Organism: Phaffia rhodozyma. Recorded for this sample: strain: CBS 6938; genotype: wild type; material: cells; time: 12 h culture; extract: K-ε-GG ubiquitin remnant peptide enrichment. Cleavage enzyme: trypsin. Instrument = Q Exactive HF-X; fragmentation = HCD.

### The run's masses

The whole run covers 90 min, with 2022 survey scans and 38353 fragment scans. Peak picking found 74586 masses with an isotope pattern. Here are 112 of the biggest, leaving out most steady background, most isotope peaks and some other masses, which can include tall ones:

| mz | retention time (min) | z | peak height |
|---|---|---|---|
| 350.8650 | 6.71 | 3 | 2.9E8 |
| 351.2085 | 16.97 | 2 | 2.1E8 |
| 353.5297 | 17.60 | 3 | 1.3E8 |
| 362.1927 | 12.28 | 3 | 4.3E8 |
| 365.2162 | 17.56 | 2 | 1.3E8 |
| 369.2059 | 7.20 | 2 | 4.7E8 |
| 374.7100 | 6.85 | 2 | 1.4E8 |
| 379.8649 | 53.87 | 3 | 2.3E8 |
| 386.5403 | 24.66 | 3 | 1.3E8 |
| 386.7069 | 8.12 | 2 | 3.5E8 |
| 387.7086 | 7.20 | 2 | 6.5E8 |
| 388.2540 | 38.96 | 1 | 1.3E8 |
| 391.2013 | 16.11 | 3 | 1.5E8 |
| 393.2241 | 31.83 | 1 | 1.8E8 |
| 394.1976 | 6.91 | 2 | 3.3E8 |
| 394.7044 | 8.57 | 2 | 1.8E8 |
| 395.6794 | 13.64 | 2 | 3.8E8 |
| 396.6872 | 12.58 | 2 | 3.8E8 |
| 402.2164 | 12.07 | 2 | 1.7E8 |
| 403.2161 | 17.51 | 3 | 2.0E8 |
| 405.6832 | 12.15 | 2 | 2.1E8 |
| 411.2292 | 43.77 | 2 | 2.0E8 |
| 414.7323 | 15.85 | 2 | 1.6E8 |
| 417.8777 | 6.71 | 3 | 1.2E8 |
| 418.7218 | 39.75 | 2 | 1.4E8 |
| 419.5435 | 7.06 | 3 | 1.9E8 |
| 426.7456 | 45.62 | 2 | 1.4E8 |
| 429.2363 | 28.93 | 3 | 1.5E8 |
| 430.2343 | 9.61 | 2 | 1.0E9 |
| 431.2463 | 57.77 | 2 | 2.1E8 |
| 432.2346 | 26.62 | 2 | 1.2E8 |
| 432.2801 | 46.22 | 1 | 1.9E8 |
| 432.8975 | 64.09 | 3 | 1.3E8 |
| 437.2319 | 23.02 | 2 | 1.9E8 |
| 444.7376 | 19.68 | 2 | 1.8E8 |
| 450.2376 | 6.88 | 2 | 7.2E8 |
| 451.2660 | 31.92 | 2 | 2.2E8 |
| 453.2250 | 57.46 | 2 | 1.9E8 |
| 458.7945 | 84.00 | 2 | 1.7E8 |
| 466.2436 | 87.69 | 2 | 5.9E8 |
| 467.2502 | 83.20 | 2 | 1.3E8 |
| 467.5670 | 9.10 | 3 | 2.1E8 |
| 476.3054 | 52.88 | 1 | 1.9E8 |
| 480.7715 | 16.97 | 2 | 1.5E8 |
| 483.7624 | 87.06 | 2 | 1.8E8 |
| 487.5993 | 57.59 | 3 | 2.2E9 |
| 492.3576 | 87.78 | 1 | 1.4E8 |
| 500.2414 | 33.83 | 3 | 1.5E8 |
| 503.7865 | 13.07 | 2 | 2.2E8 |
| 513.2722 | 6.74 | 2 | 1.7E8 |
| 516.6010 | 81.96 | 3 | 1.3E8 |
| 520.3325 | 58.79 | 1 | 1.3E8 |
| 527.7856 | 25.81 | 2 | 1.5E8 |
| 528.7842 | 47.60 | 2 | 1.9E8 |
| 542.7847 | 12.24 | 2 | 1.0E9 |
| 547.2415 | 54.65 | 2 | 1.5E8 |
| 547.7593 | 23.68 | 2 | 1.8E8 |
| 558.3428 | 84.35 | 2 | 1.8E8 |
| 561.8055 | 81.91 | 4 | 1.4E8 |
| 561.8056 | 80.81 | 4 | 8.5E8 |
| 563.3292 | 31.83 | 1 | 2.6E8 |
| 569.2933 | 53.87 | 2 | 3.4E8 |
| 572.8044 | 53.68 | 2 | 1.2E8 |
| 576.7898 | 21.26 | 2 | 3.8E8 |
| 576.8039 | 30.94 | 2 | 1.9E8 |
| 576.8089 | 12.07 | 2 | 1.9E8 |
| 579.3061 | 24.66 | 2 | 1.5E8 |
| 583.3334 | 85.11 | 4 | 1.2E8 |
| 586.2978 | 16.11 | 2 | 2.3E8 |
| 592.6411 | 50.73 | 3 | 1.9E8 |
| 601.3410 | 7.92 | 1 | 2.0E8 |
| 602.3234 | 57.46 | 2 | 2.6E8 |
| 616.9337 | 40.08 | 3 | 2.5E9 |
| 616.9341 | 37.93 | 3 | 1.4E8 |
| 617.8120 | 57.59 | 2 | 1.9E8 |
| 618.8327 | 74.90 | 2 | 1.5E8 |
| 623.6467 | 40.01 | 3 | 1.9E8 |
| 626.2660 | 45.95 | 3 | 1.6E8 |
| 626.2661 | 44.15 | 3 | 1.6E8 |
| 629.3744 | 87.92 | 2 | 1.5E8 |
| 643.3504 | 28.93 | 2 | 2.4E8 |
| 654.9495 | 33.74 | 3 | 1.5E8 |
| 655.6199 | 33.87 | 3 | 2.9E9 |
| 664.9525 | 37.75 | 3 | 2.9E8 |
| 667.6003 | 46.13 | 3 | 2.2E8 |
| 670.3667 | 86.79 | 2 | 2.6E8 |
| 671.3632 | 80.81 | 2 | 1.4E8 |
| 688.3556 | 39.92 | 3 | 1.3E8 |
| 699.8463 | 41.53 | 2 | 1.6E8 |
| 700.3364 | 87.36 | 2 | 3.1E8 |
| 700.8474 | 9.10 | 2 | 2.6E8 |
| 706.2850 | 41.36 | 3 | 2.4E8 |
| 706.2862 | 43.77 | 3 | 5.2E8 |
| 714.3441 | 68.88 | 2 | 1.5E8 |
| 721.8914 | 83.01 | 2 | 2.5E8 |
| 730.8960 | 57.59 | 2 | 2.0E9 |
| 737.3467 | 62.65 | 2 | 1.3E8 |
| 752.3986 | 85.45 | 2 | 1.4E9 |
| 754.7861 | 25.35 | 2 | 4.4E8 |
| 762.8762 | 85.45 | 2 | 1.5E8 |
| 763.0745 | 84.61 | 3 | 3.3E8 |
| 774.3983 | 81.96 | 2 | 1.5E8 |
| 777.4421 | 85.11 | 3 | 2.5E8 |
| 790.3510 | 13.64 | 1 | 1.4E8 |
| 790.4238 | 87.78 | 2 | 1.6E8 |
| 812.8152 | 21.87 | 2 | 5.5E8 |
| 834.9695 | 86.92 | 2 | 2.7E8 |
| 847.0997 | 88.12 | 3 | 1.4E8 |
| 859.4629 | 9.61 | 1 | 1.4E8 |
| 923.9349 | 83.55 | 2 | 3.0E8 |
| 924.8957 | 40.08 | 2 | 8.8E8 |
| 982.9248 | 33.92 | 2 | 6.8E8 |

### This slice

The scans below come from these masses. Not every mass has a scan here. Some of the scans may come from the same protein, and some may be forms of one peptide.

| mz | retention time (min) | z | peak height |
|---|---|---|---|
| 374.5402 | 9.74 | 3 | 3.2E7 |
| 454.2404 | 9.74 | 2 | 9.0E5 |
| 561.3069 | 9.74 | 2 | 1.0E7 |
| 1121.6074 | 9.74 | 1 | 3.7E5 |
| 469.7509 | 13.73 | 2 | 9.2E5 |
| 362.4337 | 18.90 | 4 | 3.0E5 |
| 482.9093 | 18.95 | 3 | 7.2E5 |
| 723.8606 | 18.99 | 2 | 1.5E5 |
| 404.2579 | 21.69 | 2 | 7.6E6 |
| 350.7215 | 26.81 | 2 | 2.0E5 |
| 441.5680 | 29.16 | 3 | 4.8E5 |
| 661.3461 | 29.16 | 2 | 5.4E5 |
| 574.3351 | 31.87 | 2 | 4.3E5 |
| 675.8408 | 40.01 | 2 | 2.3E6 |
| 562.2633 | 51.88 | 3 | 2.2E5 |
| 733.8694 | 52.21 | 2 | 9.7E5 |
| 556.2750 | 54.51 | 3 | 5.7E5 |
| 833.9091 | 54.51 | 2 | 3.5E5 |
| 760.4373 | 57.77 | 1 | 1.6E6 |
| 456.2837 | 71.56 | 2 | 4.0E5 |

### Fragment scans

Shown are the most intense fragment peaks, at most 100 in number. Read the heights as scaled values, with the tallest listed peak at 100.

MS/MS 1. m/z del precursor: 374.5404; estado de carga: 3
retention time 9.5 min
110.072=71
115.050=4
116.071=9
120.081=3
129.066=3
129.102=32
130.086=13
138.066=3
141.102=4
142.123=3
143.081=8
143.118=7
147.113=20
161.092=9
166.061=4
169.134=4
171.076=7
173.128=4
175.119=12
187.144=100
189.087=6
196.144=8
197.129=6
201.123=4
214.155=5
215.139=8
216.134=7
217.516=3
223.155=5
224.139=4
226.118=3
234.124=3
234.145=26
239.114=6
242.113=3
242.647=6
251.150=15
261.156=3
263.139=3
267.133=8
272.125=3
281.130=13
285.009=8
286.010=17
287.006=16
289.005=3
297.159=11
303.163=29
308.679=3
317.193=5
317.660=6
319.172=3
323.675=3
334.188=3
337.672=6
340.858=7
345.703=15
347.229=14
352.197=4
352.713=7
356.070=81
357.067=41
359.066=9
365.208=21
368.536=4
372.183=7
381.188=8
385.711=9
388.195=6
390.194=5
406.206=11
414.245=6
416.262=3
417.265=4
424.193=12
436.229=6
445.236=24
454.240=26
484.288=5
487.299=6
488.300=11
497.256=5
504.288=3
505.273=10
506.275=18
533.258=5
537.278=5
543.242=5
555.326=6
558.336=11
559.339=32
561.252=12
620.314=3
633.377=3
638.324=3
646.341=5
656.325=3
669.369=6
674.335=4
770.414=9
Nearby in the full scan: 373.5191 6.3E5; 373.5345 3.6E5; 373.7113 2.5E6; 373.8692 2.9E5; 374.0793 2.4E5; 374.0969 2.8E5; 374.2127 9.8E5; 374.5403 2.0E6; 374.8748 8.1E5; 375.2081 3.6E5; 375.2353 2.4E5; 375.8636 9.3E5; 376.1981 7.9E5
Top hit: TLHTNAHLSK
Estimated probability: 99%
Protein: S-methyl-5'-thioadenosine phosphorylase (A0A0F7SW25, Phaffia rhodozyma)
Identified fragments: 187.14 -> a2 | 110.07 -> immonium H | 129.10 -> y1-H2O | 303.16 -> y8(3+) | 454.24 -> y8(2+) | 234.15 -> y2 | 445.24 -> y8-H2O(2+) | 147.11 -> y1 | 347.23 -> y3 | 130.09 -> y1-NH3 | 424.19 -> internal HTNA | 770.41 -> y7 | 385.71 -> y7(2+) | 215.14 -> b2 | 216.13 -> y2-H2O | 340.86 -> y9(3+) | 669.37 -> y6 | 242.65 -> y4(2+) | 436.23 -> b8-NH3(2+) | 388.20 -> b7(2+) | 555.33 -> y5 | 197.13 -> b2-H2O | 484.29 -> y4 | 352.20 -> b3 | 368.54 -> p-H2O(3+) | 638.32 -> b6 | 334.19 -> b3-H2O | 620.31 -> b6-H2O

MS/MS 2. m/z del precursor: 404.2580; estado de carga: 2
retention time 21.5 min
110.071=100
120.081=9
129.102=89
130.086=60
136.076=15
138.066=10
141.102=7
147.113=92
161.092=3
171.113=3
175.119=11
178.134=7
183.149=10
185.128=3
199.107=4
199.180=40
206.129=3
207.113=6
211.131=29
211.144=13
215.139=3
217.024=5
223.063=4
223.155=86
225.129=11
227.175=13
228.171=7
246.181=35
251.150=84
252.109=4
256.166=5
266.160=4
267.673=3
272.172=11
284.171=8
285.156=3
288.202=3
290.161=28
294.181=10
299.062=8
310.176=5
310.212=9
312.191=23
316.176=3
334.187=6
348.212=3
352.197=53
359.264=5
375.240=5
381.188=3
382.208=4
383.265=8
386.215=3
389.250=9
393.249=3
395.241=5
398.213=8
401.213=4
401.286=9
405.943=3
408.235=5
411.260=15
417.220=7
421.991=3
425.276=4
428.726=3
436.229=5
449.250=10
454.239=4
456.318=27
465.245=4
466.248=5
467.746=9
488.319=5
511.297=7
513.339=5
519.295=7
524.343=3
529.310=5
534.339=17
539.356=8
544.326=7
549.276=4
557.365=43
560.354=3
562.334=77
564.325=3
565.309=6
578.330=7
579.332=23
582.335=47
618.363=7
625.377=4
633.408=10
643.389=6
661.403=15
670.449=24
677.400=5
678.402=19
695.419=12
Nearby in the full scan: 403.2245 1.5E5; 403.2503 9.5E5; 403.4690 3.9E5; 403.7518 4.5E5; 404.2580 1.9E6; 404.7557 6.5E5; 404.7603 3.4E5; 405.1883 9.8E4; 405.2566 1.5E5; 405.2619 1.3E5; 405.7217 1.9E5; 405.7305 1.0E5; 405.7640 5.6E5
Top hit: HITPLVK
Estimated probability: 99%
Protein: S-methyl-5'-thioadenosine phosphorylase (A0A0F7SW25, Phaffia rhodozyma)
Identified fragments: 110.07 -> immonium H | 147.11 -> y1 | 129.10 -> y1-H2O | 223.16 -> a2 | 251.15 -> b2 | 562.33 -> b5 | 130.09 -> y1-NH3 | 352.20 -> b3 | 557.37 -> y5 | 246.18 -> y2 | 456.32 -> y4 | 670.45 -> y6 | 312.19 -> internal ITP | 534.34 -> a5 | 411.26 -> internal TPLV | 661.40 -> b6 | 211.14 -> internal PL | 225.13 -> b4(2+) | 294.18 -> internal ITP-H2O | 449.25 -> b4 | 183.15 -> internal PL-CO | 633.41 -> a6 | 310.21 -> internal PLV | 539.36 -> y5-H2O | 544.33 -> b5-H2O | 228.17 -> y2-H2O | 334.19 -> b3-H2O | 643.39 -> b6-H2O | 359.26 -> y3 | 425.28 -> internal ITPL | 199.11 -> internal TP | 215.14 -> internal IT | 171.11 -> internal TP-CO
Likely interfering peptide: LLAINHK [z=2] - 227.18 -> b2 | 284.17 -> y2 | 398.21 -> y3 | 511.30 -> y4 | 582.34 -> y5 | 695.42 -> y6

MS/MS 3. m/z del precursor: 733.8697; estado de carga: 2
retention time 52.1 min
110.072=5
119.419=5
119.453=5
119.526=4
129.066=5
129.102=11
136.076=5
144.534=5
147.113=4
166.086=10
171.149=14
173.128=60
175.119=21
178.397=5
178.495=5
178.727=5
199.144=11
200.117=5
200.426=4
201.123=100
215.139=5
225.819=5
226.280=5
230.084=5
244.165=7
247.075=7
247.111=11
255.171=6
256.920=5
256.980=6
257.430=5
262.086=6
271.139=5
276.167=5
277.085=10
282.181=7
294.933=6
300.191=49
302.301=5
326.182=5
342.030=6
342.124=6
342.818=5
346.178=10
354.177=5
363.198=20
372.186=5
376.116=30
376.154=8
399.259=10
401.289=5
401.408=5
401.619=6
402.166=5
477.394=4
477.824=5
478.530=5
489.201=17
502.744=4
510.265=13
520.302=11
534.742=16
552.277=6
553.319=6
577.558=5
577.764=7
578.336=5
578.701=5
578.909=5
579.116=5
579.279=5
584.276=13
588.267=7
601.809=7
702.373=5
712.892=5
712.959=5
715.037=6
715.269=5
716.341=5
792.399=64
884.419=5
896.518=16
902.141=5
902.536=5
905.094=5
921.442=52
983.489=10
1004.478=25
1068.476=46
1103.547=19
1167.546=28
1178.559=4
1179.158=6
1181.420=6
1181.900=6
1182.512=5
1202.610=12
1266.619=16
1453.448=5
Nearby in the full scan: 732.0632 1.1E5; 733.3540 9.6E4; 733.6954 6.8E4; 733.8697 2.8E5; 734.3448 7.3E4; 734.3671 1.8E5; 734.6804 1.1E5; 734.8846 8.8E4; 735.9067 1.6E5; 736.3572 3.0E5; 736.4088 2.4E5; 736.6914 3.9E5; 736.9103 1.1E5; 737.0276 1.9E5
Top hit: TVVVM(+15.99)EGPQFSTR
Estimated probability: 99%
Protein: S-methyl-5'-thioadenosine phosphorylase (A0A0F7SW25, Phaffia rhodozyma)
Identified fragments: 201.12 -> b2 | 792.40 -> y7 | 173.13 -> a2 | 921.44 -> y8 | 300.19 -> b3 | 1068.48 -> y9 | 1167.55 -> y10 | 1004.48 -> y9-CH4SO | 175.12 -> y1 | 363.20 -> y3 | 1103.55 -> y10-CH4SO | 534.74 -> y9(2+) | 1266.62 -> y11 | 171.15 -> internal VV-CO | 510.27 -> y4 | 584.28 -> y10(2+) | 1202.61 -> y11-CH4SO | 247.11 -> internal VM(+15.99) | 199.14 -> internal VV | 346.18 -> internal VVM(+15.99) | 277.09 -> internal M(+15.99)E | 399.26 -> b4 | 376.15 -> internal VM(+15.99)E | 282.18 -> b3-H2O | 552.28 -> y10-CH4SO(2+) | 276.17 -> y2 | 502.74 -> y9-CH4SO(2+)

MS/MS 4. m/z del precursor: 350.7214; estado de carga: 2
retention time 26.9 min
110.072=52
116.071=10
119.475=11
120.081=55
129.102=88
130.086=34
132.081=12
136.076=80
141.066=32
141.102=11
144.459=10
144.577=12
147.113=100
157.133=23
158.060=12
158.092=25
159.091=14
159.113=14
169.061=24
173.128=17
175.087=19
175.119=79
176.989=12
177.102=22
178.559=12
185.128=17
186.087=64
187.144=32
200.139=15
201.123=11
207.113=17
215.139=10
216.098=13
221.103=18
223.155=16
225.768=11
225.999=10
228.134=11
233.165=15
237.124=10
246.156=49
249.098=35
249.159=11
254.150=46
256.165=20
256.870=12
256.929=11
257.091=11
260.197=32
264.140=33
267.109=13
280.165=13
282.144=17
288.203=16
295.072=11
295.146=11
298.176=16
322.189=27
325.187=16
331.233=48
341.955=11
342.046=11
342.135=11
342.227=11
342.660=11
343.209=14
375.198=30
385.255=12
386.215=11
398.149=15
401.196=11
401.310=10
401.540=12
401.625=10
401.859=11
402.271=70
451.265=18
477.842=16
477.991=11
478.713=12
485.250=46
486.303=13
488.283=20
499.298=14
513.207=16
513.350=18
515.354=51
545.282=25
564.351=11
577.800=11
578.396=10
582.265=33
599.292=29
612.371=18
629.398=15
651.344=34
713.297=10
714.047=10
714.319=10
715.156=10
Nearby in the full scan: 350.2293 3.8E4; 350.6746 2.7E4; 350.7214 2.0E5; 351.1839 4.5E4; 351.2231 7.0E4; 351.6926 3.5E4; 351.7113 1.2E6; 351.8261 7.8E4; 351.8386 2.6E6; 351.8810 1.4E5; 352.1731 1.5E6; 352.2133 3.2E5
Top hit: ANIAALK
Estimated probability: 99%
Protein: S-methyl-5'-thioadenosine phosphorylase (A0A0F7SW25, Phaffia rhodozyma)
Identified fragments: 147.11 -> y1 | 129.10 -> y1-H2O | 402.27 -> y4 | 186.09 -> b2 | 515.35 -> y5 | 331.23 -> y3 | 130.09 -> y1-NH3 | 260.20 -> y2 | 158.09 -> a2 | 169.06 -> b2-NH3 | 256.17 -> internal IAA | 612.37 -> y6-NH3 | 282.14 -> b3-NH3 | 629.40 -> y6

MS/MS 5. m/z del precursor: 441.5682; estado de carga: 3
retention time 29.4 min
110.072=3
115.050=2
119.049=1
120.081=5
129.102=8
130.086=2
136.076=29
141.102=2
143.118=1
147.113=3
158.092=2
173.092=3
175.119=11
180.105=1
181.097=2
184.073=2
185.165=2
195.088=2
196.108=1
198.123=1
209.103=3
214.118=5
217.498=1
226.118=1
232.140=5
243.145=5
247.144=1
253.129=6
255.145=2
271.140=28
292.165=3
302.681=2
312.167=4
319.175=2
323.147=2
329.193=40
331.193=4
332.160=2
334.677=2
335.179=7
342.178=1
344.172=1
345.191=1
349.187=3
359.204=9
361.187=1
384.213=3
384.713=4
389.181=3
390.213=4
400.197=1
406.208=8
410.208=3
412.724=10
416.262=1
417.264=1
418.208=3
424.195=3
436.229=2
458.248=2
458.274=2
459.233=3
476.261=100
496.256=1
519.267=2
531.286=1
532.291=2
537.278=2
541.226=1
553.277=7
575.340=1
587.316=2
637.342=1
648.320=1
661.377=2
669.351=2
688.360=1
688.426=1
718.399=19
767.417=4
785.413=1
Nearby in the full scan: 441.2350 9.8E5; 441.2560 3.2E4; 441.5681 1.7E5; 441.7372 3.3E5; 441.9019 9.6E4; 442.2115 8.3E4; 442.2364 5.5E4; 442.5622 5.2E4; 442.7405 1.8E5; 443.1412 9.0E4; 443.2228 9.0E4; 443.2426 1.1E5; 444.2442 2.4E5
Top hit: AHNITPTEVPSR at M+1
Estimated probability: 90%
Protein: S-methyl-5'-thioadenosine phosphorylase (A0A0F7SW25, Phaffia rhodozyma)
Identified fragments: 175.12 -> y1 | 359.20 -> y3 | 209.10 -> b2 | 110.07 -> immonium H | 587.32 -> y5 | 519.27 -> b5-H2O | 323.15 -> b3 | 537.28 -> b5 | 458.27 -> y4 | 436.23 -> b4 | 158.09 -> y1-NH3 | 180.11 -> y3(2+) | 342.18 -> y3-NH3 | 688.36 -> y6 | 785.41 -> y7

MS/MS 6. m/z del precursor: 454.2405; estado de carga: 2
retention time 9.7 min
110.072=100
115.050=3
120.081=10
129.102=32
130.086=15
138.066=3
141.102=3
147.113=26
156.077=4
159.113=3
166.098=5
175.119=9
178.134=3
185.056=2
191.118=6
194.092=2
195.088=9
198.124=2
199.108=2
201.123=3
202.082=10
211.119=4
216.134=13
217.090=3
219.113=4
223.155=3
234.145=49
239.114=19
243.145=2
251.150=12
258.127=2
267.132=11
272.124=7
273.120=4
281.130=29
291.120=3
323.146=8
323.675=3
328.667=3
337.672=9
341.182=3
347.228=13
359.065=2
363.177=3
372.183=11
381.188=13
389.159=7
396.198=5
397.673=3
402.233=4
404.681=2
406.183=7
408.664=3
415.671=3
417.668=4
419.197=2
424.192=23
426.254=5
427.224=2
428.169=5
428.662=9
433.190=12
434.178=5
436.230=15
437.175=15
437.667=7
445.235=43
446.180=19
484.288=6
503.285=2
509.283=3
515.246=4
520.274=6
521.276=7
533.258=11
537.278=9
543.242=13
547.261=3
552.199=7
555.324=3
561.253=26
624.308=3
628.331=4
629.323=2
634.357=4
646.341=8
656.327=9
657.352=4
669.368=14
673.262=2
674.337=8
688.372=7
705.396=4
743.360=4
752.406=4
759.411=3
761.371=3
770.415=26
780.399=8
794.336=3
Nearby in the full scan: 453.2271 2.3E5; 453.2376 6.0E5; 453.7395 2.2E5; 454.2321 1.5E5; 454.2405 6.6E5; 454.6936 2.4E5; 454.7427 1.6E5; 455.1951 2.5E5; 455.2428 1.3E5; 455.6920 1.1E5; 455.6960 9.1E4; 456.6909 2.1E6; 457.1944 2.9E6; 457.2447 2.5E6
Compared with scan 1, the neutral mass is about 214.13 Da lighter. The two peak together, so the shorter may have broken off the longer in the ion source. Recurring here: scan 1's y1, y2, y3, y4, y5, y6 and y7. Shifted by that mass, divided by the ion's charge: scan 1's b6 to 424.19 (b4 here), b7(2+) to 281.13 (b5(2+) here).
Top hit: HTNAHLSK
Estimated probability: 99%
Protein: S-methyl-5'-thioadenosine phosphorylase (A0A0F7SW25, Phaffia rhodozyma)
Identified fragments: 110.07 -> immonium H | 234.15 -> y2 | 445.24 -> p-H2O(2+) | 129.10 -> y1-H2O | 281.13 -> b5(2+) | 147.11 -> y1 | 770.42 -> y7 | 561.25 -> b5 | 424.19 -> b4 | 239.11 -> b2 | 130.09 -> y1-NH3 | 436.23 -> internal NAHL | 669.37 -> y6 | 216.13 -> y2-H2O | 543.24 -> b5-H2O | 381.19 -> b7(2+) | 347.23 -> y3 | 251.15 -> internal HL | 372.18 -> b7-H2O(2+) | 533.26 -> a5 | 337.67 -> b6(2+) | 656.33 -> b6-H2O | 646.34 -> a6 | 674.34 -> b6 | 323.15 -> internal NAH | 272.12 -> b5-H2O(2+) | 406.18 -> b4-H2O | 484.29 -> y4 | 396.20 -> a4 | 743.36 -> b7-H2O | 211.12 -> a2 | 752.41 -> y7-H2O | 555.32 -> y5 | 328.67 -> b6-H2O(2+) | 761.37 -> b7 | 201.12 -> internal LS | 223.16 -> internal HL-CO

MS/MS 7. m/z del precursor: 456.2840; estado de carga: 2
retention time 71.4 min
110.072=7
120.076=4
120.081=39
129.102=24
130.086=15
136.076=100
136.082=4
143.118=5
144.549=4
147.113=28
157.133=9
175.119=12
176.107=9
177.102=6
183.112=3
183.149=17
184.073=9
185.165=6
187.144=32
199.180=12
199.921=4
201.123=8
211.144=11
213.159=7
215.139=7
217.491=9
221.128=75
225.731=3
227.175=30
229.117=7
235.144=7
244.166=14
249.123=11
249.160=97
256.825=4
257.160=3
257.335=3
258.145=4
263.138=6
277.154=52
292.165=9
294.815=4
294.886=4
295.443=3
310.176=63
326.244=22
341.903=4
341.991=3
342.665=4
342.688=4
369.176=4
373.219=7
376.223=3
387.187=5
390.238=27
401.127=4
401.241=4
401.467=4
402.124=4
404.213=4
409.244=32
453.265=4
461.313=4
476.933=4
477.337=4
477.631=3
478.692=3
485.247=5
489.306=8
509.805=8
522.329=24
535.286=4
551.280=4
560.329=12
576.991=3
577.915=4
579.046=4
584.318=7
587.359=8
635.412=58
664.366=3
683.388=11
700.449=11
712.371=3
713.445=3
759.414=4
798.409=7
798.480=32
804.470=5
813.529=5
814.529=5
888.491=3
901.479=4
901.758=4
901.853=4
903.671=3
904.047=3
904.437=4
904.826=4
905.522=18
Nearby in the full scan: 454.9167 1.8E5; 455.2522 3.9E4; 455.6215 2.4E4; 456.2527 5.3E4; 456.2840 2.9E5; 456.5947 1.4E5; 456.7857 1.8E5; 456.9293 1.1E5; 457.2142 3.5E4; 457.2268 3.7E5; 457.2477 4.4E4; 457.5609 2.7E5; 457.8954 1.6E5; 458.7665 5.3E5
Top hit: IYIIVYK
Estimated probability: 99%
Protein: Phospholipase (A0A0F7SL85, Phaffia rhodozyma)
Identified fragments: 136.08 -> immonium Y | 249.16 -> a2 | 310.18 -> y2 | 635.41 -> y5 | 277.15 -> b2 | 798.48 -> y6 | 409.24 -> y3 | 227.18 -> internal II | 147.11 -> y1 | 390.24 -> b3 | 129.10 -> y1-H2O | 522.33 -> y4 | 326.24 -> internal IIV | 130.09 -> y1-NH3 | 199.18 -> internal II-CO | 292.17 -> y2-H2O | 489.31 -> internal YIIV | 235.14 -> internal VY-CO | 213.16 -> internal IV | 263.14 -> internal VY | 185.17 -> internal IV-CO | 376.22 -> internal IVY

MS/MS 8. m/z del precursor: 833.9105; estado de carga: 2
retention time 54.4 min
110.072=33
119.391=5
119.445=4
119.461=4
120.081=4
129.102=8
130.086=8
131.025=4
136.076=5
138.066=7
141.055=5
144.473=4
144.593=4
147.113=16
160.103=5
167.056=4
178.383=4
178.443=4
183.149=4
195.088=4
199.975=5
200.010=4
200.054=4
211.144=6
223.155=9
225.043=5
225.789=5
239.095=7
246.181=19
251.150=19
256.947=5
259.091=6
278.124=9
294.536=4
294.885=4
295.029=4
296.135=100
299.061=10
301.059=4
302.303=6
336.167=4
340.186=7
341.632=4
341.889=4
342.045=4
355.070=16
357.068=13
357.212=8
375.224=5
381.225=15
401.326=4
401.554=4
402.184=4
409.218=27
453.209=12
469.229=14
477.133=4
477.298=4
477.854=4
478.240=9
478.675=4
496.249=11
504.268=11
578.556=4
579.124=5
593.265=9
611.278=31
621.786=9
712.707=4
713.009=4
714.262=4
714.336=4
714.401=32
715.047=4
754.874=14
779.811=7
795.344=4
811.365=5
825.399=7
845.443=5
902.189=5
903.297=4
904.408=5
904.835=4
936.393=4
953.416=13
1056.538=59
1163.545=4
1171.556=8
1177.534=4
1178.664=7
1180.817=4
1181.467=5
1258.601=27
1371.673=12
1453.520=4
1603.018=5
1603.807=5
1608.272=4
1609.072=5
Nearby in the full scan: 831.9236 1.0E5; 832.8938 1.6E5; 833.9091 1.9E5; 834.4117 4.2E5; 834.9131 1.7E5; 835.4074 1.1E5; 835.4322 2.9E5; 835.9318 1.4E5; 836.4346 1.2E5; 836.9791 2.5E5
Top hit: TGHLSDPNMPIEEVK
Estimated probability: 99%
Protein: Phospholipase (A0A0F7SL85, Phaffia rhodozyma)
Identified fragments: 296.14 -> b3 | 1056.54 -> y9 | 110.07 -> immonium H | 714.40 -> y6 | 611.28 -> b6 | 409.22 -> b4 | 1258.60 -> y11 | 246.18 -> y2 | 251.15 -> internal HL | 147.11 -> y1 | 381.23 -> a4 | 754.87 -> y13(2+) | 469.23 -> internal PIEE | 953.42 -> b9 | 1371.67 -> y12 | 453.21 -> internal HLSD | 496.25 -> b5 | 504.27 -> y4 | 223.16 -> internal HL-CO | 278.12 -> b3-H2O | 478.24 -> b5-H2O | 593.27 -> b6-H2O | 130.09 -> y1-NH3 | 129.10 -> y1-H2O | 1171.56 -> y10 | 357.21 -> y3-H2O | 825.40 -> p-NH3(2+) | 340.19 -> internal PIE | 259.09 -> internal EE | 211.14 -> internal PI | 375.22 -> y3 | 845.44 -> y7 | 195.09 -> internal GH | 183.15 -> internal PI-CO | 936.39 -> b9-NH3 | 1163.55 -> b11

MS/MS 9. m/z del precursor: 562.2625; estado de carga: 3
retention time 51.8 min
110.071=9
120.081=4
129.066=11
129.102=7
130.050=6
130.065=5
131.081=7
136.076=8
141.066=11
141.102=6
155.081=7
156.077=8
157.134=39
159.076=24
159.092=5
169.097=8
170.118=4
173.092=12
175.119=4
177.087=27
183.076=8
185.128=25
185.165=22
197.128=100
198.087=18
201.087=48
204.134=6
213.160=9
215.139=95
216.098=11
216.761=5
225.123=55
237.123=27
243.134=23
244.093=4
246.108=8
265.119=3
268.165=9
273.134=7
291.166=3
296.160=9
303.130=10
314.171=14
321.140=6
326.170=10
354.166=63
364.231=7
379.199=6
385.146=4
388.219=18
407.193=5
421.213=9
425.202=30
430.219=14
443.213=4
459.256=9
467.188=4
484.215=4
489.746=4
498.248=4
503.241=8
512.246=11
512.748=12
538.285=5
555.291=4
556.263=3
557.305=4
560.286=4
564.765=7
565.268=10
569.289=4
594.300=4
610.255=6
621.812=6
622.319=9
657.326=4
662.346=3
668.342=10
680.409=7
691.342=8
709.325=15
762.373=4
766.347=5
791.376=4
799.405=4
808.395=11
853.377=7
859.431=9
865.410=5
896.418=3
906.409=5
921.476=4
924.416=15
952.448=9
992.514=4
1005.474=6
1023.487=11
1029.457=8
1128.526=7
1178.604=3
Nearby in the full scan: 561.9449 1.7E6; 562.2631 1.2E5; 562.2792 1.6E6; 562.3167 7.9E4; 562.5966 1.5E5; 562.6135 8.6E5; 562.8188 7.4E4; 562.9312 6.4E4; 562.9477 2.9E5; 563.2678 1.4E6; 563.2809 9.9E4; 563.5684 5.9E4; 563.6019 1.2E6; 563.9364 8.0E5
Top hit: NWDQYNK(+114.04)YAPSGK
Estimated probability: 80%
Other possibilities: none of these - 20%
Protein: Phospholipase (A0A0F7SL85, Phaffia rhodozyma), if the peptide is right
Identified fragments: 388.22 -> y4 | 622.32 -> y6 | 459.26 -> y5 | 136.08 -> immonium Y | 129.10 -> y1-H2O | 273.13 -> a2 | 204.13 -> y2 | 159.09 -> immonium W | 291.17 -> y3 | 556.26 -> p-H2O(3+)

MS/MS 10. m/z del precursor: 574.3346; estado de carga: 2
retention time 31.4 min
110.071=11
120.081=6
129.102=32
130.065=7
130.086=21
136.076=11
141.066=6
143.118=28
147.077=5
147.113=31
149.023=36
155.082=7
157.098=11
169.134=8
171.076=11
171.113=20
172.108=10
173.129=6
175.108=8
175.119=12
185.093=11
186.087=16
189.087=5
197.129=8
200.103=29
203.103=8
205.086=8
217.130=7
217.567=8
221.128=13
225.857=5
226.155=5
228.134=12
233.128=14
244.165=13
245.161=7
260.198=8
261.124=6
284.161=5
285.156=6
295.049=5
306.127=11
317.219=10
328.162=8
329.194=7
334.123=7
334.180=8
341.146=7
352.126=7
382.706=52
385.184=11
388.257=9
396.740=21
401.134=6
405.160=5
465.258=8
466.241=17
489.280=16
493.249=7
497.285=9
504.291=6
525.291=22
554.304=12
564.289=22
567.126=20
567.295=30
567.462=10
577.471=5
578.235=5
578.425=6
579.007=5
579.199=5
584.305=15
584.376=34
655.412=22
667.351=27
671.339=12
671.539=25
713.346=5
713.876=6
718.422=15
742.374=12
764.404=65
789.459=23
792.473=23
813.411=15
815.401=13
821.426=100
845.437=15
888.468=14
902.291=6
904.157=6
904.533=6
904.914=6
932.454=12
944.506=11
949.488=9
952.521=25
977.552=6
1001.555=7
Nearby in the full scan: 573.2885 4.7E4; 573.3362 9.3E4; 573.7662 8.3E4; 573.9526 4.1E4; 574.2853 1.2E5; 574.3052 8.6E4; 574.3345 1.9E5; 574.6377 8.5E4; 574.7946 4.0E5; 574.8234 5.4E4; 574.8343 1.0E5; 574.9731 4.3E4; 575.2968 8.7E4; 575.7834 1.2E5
Top hit: GIGQHAPVAGIK
Estimated probability: 99%
Protein: Alcohol dehydrogenase, class IV (A0A0F7SMQ9, Phaffia rhodozyma)
Identified fragments: 584.38 -> y6 | 129.10 -> y1-H2O | 147.11 -> y1 | 143.12 -> a2 | 792.47 -> y8 | 655.41 -> y7 | 564.29 -> b6 | 396.74 -> y8(2+) | 130.09 -> y1-NH3 | 171.11 -> b2 | 489.28 -> y10(2+) | 888.47 -> b10 | 228.13 -> b3 | 110.07 -> immonium H | 317.22 -> y3 | 388.26 -> y4 | 465.26 -> a5 | 260.20 -> y2 | 493.25 -> b5 | 1001.56 -> b11 | 977.55 -> y10

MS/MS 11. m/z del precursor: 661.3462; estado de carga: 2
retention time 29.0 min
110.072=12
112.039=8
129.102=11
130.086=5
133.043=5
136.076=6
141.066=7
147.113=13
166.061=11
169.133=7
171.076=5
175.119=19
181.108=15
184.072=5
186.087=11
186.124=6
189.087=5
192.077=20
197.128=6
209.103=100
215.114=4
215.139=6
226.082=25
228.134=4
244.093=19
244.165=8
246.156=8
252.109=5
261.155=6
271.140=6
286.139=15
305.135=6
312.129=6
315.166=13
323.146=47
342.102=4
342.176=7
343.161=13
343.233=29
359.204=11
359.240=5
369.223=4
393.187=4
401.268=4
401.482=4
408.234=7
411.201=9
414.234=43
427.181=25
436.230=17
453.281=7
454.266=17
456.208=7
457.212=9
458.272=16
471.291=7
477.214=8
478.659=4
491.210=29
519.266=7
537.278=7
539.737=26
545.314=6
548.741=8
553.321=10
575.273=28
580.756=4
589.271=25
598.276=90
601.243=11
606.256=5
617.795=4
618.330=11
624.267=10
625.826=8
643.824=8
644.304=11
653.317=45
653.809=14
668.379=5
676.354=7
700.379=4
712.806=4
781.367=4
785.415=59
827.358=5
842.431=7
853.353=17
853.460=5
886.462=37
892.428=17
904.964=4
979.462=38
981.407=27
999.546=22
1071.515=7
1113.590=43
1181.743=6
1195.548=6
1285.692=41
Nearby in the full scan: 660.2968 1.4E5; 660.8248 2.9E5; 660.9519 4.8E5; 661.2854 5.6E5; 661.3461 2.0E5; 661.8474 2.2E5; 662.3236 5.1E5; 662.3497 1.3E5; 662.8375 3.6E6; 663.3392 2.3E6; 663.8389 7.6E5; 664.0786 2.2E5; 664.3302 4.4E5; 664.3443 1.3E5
Top hit: AHNITPTEVPSR
Estimated probability: 99%
Protein: S-methyl-5'-thioadenosine phosphorylase (A0A0F7SW25, Phaffia rhodozyma)
Identified fragments: 209.10 -> b2 | 785.42 -> y7 | 323.15 -> b3 | 1113.59 -> y10 | 886.46 -> y8 | 999.55 -> y9 | 175.12 -> y1 | 436.23 -> b4 | 458.27 -> y4 | 181.11 -> a2 | 110.07 -> immonium H | 359.20 -> y3 | 625.83 -> y11(2+) | 408.23 -> a4 | 342.18 -> y3-NH3 | 537.28 -> b5 | 519.27 -> b5-H2O | 305.14 -> b3-H2O

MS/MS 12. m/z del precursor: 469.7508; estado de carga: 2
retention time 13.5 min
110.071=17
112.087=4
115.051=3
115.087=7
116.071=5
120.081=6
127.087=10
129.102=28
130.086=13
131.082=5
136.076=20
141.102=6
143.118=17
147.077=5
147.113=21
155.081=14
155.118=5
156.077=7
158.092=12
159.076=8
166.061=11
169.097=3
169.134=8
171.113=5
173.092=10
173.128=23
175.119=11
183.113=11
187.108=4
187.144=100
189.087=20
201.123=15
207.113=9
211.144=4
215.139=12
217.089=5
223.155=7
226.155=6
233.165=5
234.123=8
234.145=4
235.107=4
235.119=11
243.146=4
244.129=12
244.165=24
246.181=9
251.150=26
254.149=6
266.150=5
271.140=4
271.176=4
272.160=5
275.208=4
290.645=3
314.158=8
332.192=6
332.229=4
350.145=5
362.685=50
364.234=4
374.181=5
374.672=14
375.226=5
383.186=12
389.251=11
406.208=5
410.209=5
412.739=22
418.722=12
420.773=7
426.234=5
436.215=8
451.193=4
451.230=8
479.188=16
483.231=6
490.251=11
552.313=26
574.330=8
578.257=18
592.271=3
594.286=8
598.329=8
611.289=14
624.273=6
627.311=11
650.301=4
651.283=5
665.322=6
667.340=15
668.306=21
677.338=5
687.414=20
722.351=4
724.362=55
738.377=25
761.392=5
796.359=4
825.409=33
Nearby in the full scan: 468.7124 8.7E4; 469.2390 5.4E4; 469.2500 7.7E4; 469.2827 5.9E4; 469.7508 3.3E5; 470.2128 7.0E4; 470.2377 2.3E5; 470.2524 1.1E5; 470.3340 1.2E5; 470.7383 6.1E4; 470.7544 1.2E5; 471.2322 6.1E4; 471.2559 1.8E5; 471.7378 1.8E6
Top hit: TLPHDEVK
Estimated probability: 95%
Protein: Phospholipase (A0A0F7SL85, Phaffia rhodozyma)
Identified fragments: 187.14 -> a2 | 724.36 -> y6 | 362.69 -> y6(2+) | 129.10 -> y1-H2O | 147.11 -> y1 | 578.26 -> internal PHDEV | 110.07 -> immonium H | 479.19 -> internal PHDE | 130.09 -> y1-NH3 | 215.14 -> b2 | 627.31 -> y5 | 490.25 -> y4 | 246.18 -> y2 | 314.16 -> y5(2+) | 350.15 -> internal PHD | 375.23 -> y3

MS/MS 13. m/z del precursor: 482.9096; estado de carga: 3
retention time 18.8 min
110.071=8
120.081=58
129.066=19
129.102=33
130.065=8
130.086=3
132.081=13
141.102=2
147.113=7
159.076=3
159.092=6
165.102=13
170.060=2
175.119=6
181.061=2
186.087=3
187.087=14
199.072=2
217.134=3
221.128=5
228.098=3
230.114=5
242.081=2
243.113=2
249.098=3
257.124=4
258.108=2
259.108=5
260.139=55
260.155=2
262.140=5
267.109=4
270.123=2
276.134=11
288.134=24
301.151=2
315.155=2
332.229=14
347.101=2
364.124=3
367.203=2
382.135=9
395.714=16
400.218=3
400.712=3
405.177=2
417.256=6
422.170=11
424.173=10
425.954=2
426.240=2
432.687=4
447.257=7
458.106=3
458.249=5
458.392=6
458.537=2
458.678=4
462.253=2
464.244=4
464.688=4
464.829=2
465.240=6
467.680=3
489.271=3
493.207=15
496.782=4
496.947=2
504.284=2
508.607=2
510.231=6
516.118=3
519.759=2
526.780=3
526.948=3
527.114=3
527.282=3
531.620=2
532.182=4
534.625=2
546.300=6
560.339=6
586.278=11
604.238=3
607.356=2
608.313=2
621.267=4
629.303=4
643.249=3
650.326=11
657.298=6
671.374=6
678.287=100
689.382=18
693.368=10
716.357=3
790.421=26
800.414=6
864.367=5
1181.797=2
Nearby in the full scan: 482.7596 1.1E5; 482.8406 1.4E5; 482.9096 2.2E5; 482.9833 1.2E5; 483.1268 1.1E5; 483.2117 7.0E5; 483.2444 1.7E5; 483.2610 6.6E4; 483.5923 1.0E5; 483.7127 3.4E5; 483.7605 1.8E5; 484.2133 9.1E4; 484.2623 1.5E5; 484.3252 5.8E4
Top hit: FKDEHPFEK(+114.04)R
Estimated probability: 99%
Protein: Autophagy-related protein (A0A0F7SE75, Phaffia rhodozyma)
Identified fragments: 120.08 -> immonium F | 790.42 -> y5 | 395.71 -> y5(2+) | 650.33 -> y9(2+) | 586.28 -> y8(2+) | 693.37 -> y4 | 382.14 -> internal DEH | 110.07 -> immonium H | 657.30 -> b5 | 417.26 -> y2 | 175.12 -> y1 | 546.30 -> y3 | 510.23 -> internal KDEH | 629.30 -> a5 | 464.24 -> y6(2+) | 364.12 -> internal DEH-H2O | 519.76 -> y7-H2O(2+)
Likely interfering peptide: TWGQAC(+57.02)DK [z=2] - 147.11 -> y1 | 262.14 -> y2 | 288.13 -> b2 | 422.17 -> y3 | 493.21 -> y4 | 621.27 -> y5 | 678.29 -> y6 | 864.37 -> y7

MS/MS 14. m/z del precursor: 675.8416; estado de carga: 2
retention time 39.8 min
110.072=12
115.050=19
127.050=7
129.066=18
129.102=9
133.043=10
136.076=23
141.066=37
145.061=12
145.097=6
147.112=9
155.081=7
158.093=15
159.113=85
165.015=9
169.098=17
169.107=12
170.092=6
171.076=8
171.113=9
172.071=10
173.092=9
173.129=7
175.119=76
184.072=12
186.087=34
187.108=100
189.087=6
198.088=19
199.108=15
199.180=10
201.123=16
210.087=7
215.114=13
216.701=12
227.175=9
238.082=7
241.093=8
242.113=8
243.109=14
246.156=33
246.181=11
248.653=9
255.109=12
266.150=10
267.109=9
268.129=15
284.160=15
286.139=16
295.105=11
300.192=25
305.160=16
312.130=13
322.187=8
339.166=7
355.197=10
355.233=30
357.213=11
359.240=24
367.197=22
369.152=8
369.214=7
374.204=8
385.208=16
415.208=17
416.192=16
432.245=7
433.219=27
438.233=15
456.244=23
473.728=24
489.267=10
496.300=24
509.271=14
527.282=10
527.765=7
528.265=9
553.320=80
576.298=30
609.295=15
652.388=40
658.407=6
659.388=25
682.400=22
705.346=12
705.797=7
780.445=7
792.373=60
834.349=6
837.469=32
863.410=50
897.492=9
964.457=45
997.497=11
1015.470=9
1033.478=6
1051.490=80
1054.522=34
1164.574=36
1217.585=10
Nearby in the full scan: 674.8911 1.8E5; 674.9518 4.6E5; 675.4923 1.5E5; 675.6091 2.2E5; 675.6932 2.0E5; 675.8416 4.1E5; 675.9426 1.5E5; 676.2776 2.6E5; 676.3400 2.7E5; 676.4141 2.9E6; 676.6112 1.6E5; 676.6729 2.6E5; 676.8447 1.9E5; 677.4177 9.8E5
Top hit: SVLSTASESGGEVK
Estimated probability: 99%
Protein: S-methyl-5'-thioadenosine phosphorylase (A0A0F7SW25, Phaffia rhodozyma)
Identified fragments: 187.11 -> b2 | 159.11 -> a2 | 1051.49 -> y11 | 792.37 -> y8 | 863.41 -> y9 | 964.46 -> y10 | 1164.57 -> y12 | 576.30 -> y6 | 300.19 -> b3 | 473.73 -> y10-H2O(2+) | 169.10 -> b2-H2O | 286.14 -> internal GEV | 268.13 -> internal GEV-H2O | 705.35 -> y7 | 246.18 -> y2 | 357.21 -> y3-H2O | 489.27 -> y5 | 147.11 -> y1 | 129.10 -> y1-H2O | 369.21 -> b4-H2O | 432.25 -> y4 | 1033.48 -> y11-H2O

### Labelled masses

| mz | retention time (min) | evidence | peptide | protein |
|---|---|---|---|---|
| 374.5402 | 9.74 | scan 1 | TLHTNAHLSK | S-methyl-5'-thioadenosine phosphorylase (A0A0F7SW25) |
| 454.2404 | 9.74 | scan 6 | HTNAHLSK | S-methyl-5'-thioadenosine phosphorylase (A0A0F7SW25) |
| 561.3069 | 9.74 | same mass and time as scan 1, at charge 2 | TLHTNAHLSK | S-methyl-5'-thioadenosine phosphorylase (A0A0F7SW25) |
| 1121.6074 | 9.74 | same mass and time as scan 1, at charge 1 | TLHTNAHLSK | S-methyl-5'-thioadenosine phosphorylase (A0A0F7SW25) |
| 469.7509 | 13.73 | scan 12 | TLPHDEVK | Phospholipase (A0A0F7SL85) |
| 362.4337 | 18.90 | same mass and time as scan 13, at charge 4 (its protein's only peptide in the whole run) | FKDEHPFEK(+114.04)R | Autophagy-related protein (A0A0F7SE75) (rests on one peptide) |
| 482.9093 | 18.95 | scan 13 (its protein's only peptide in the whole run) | FKDEHPFEK(+114.04)R | Autophagy-related protein (A0A0F7SE75) (rests on one peptide) |
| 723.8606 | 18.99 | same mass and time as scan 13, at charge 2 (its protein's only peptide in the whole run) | FKDEHPFEK(+114.04)R | Autophagy-related protein (A0A0F7SE75) (rests on one peptide) |
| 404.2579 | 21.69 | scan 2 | HITPLVK | S-methyl-5'-thioadenosine phosphorylase (A0A0F7SW25) |
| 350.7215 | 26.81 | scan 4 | ANIAALK | S-methyl-5'-thioadenosine phosphorylase (A0A0F7SW25) |
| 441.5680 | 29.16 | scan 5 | AHNITPTEVPSR at M+1 | S-methyl-5'-thioadenosine phosphorylase (A0A0F7SW25) |
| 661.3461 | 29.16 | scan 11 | AHNITPTEVPSR | S-methyl-5'-thioadenosine phosphorylase (A0A0F7SW25) |
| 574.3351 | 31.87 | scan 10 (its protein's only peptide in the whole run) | GIGQHAPVAGIK | Alcohol dehydrogenase, class IV (A0A0F7SMQ9) (rests on one peptide) |
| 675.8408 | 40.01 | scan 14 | SVLSTASESGGEVK | S-methyl-5'-thioadenosine phosphorylase (A0A0F7SW25) |
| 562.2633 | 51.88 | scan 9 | NWDQYNK(+114.04)YAPSGK (uncertain) | Phospholipase (A0A0F7SL85), if the peptide is right |
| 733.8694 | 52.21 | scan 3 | TVVVM(+15.99)EGPQFSTR | S-methyl-5'-thioadenosine phosphorylase (A0A0F7SW25) |
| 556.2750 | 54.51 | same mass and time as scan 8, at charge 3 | TGHLSDPNMPIEEVK | Phospholipase (A0A0F7SL85) |
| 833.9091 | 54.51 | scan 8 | TGHLSDPNMPIEEVK | Phospholipase (A0A0F7SL85) |
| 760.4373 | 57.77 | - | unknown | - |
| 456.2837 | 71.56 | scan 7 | IYIIVYK | Phospholipase (A0A0F7SL85) |

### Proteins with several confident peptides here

- Scans 1, 2, 3, 4, 5, 6, 11 and 14: 7 peptides of S-methyl-5'-thioadenosine phosphorylase (A0A0F7SW25, Phaffia rhodozyma). These scans cover residues 70-88, 154-174, 180-192 and 251-260 of its 316 residues.
- Scans 7, 8 and 12: 3 peptides of Phospholipase (A0A0F7SL85, Phaffia rhodozyma). These scans cover residues 141-147, 797-804 and 818-832 of its 874 residues. Scan 9 may belong here too.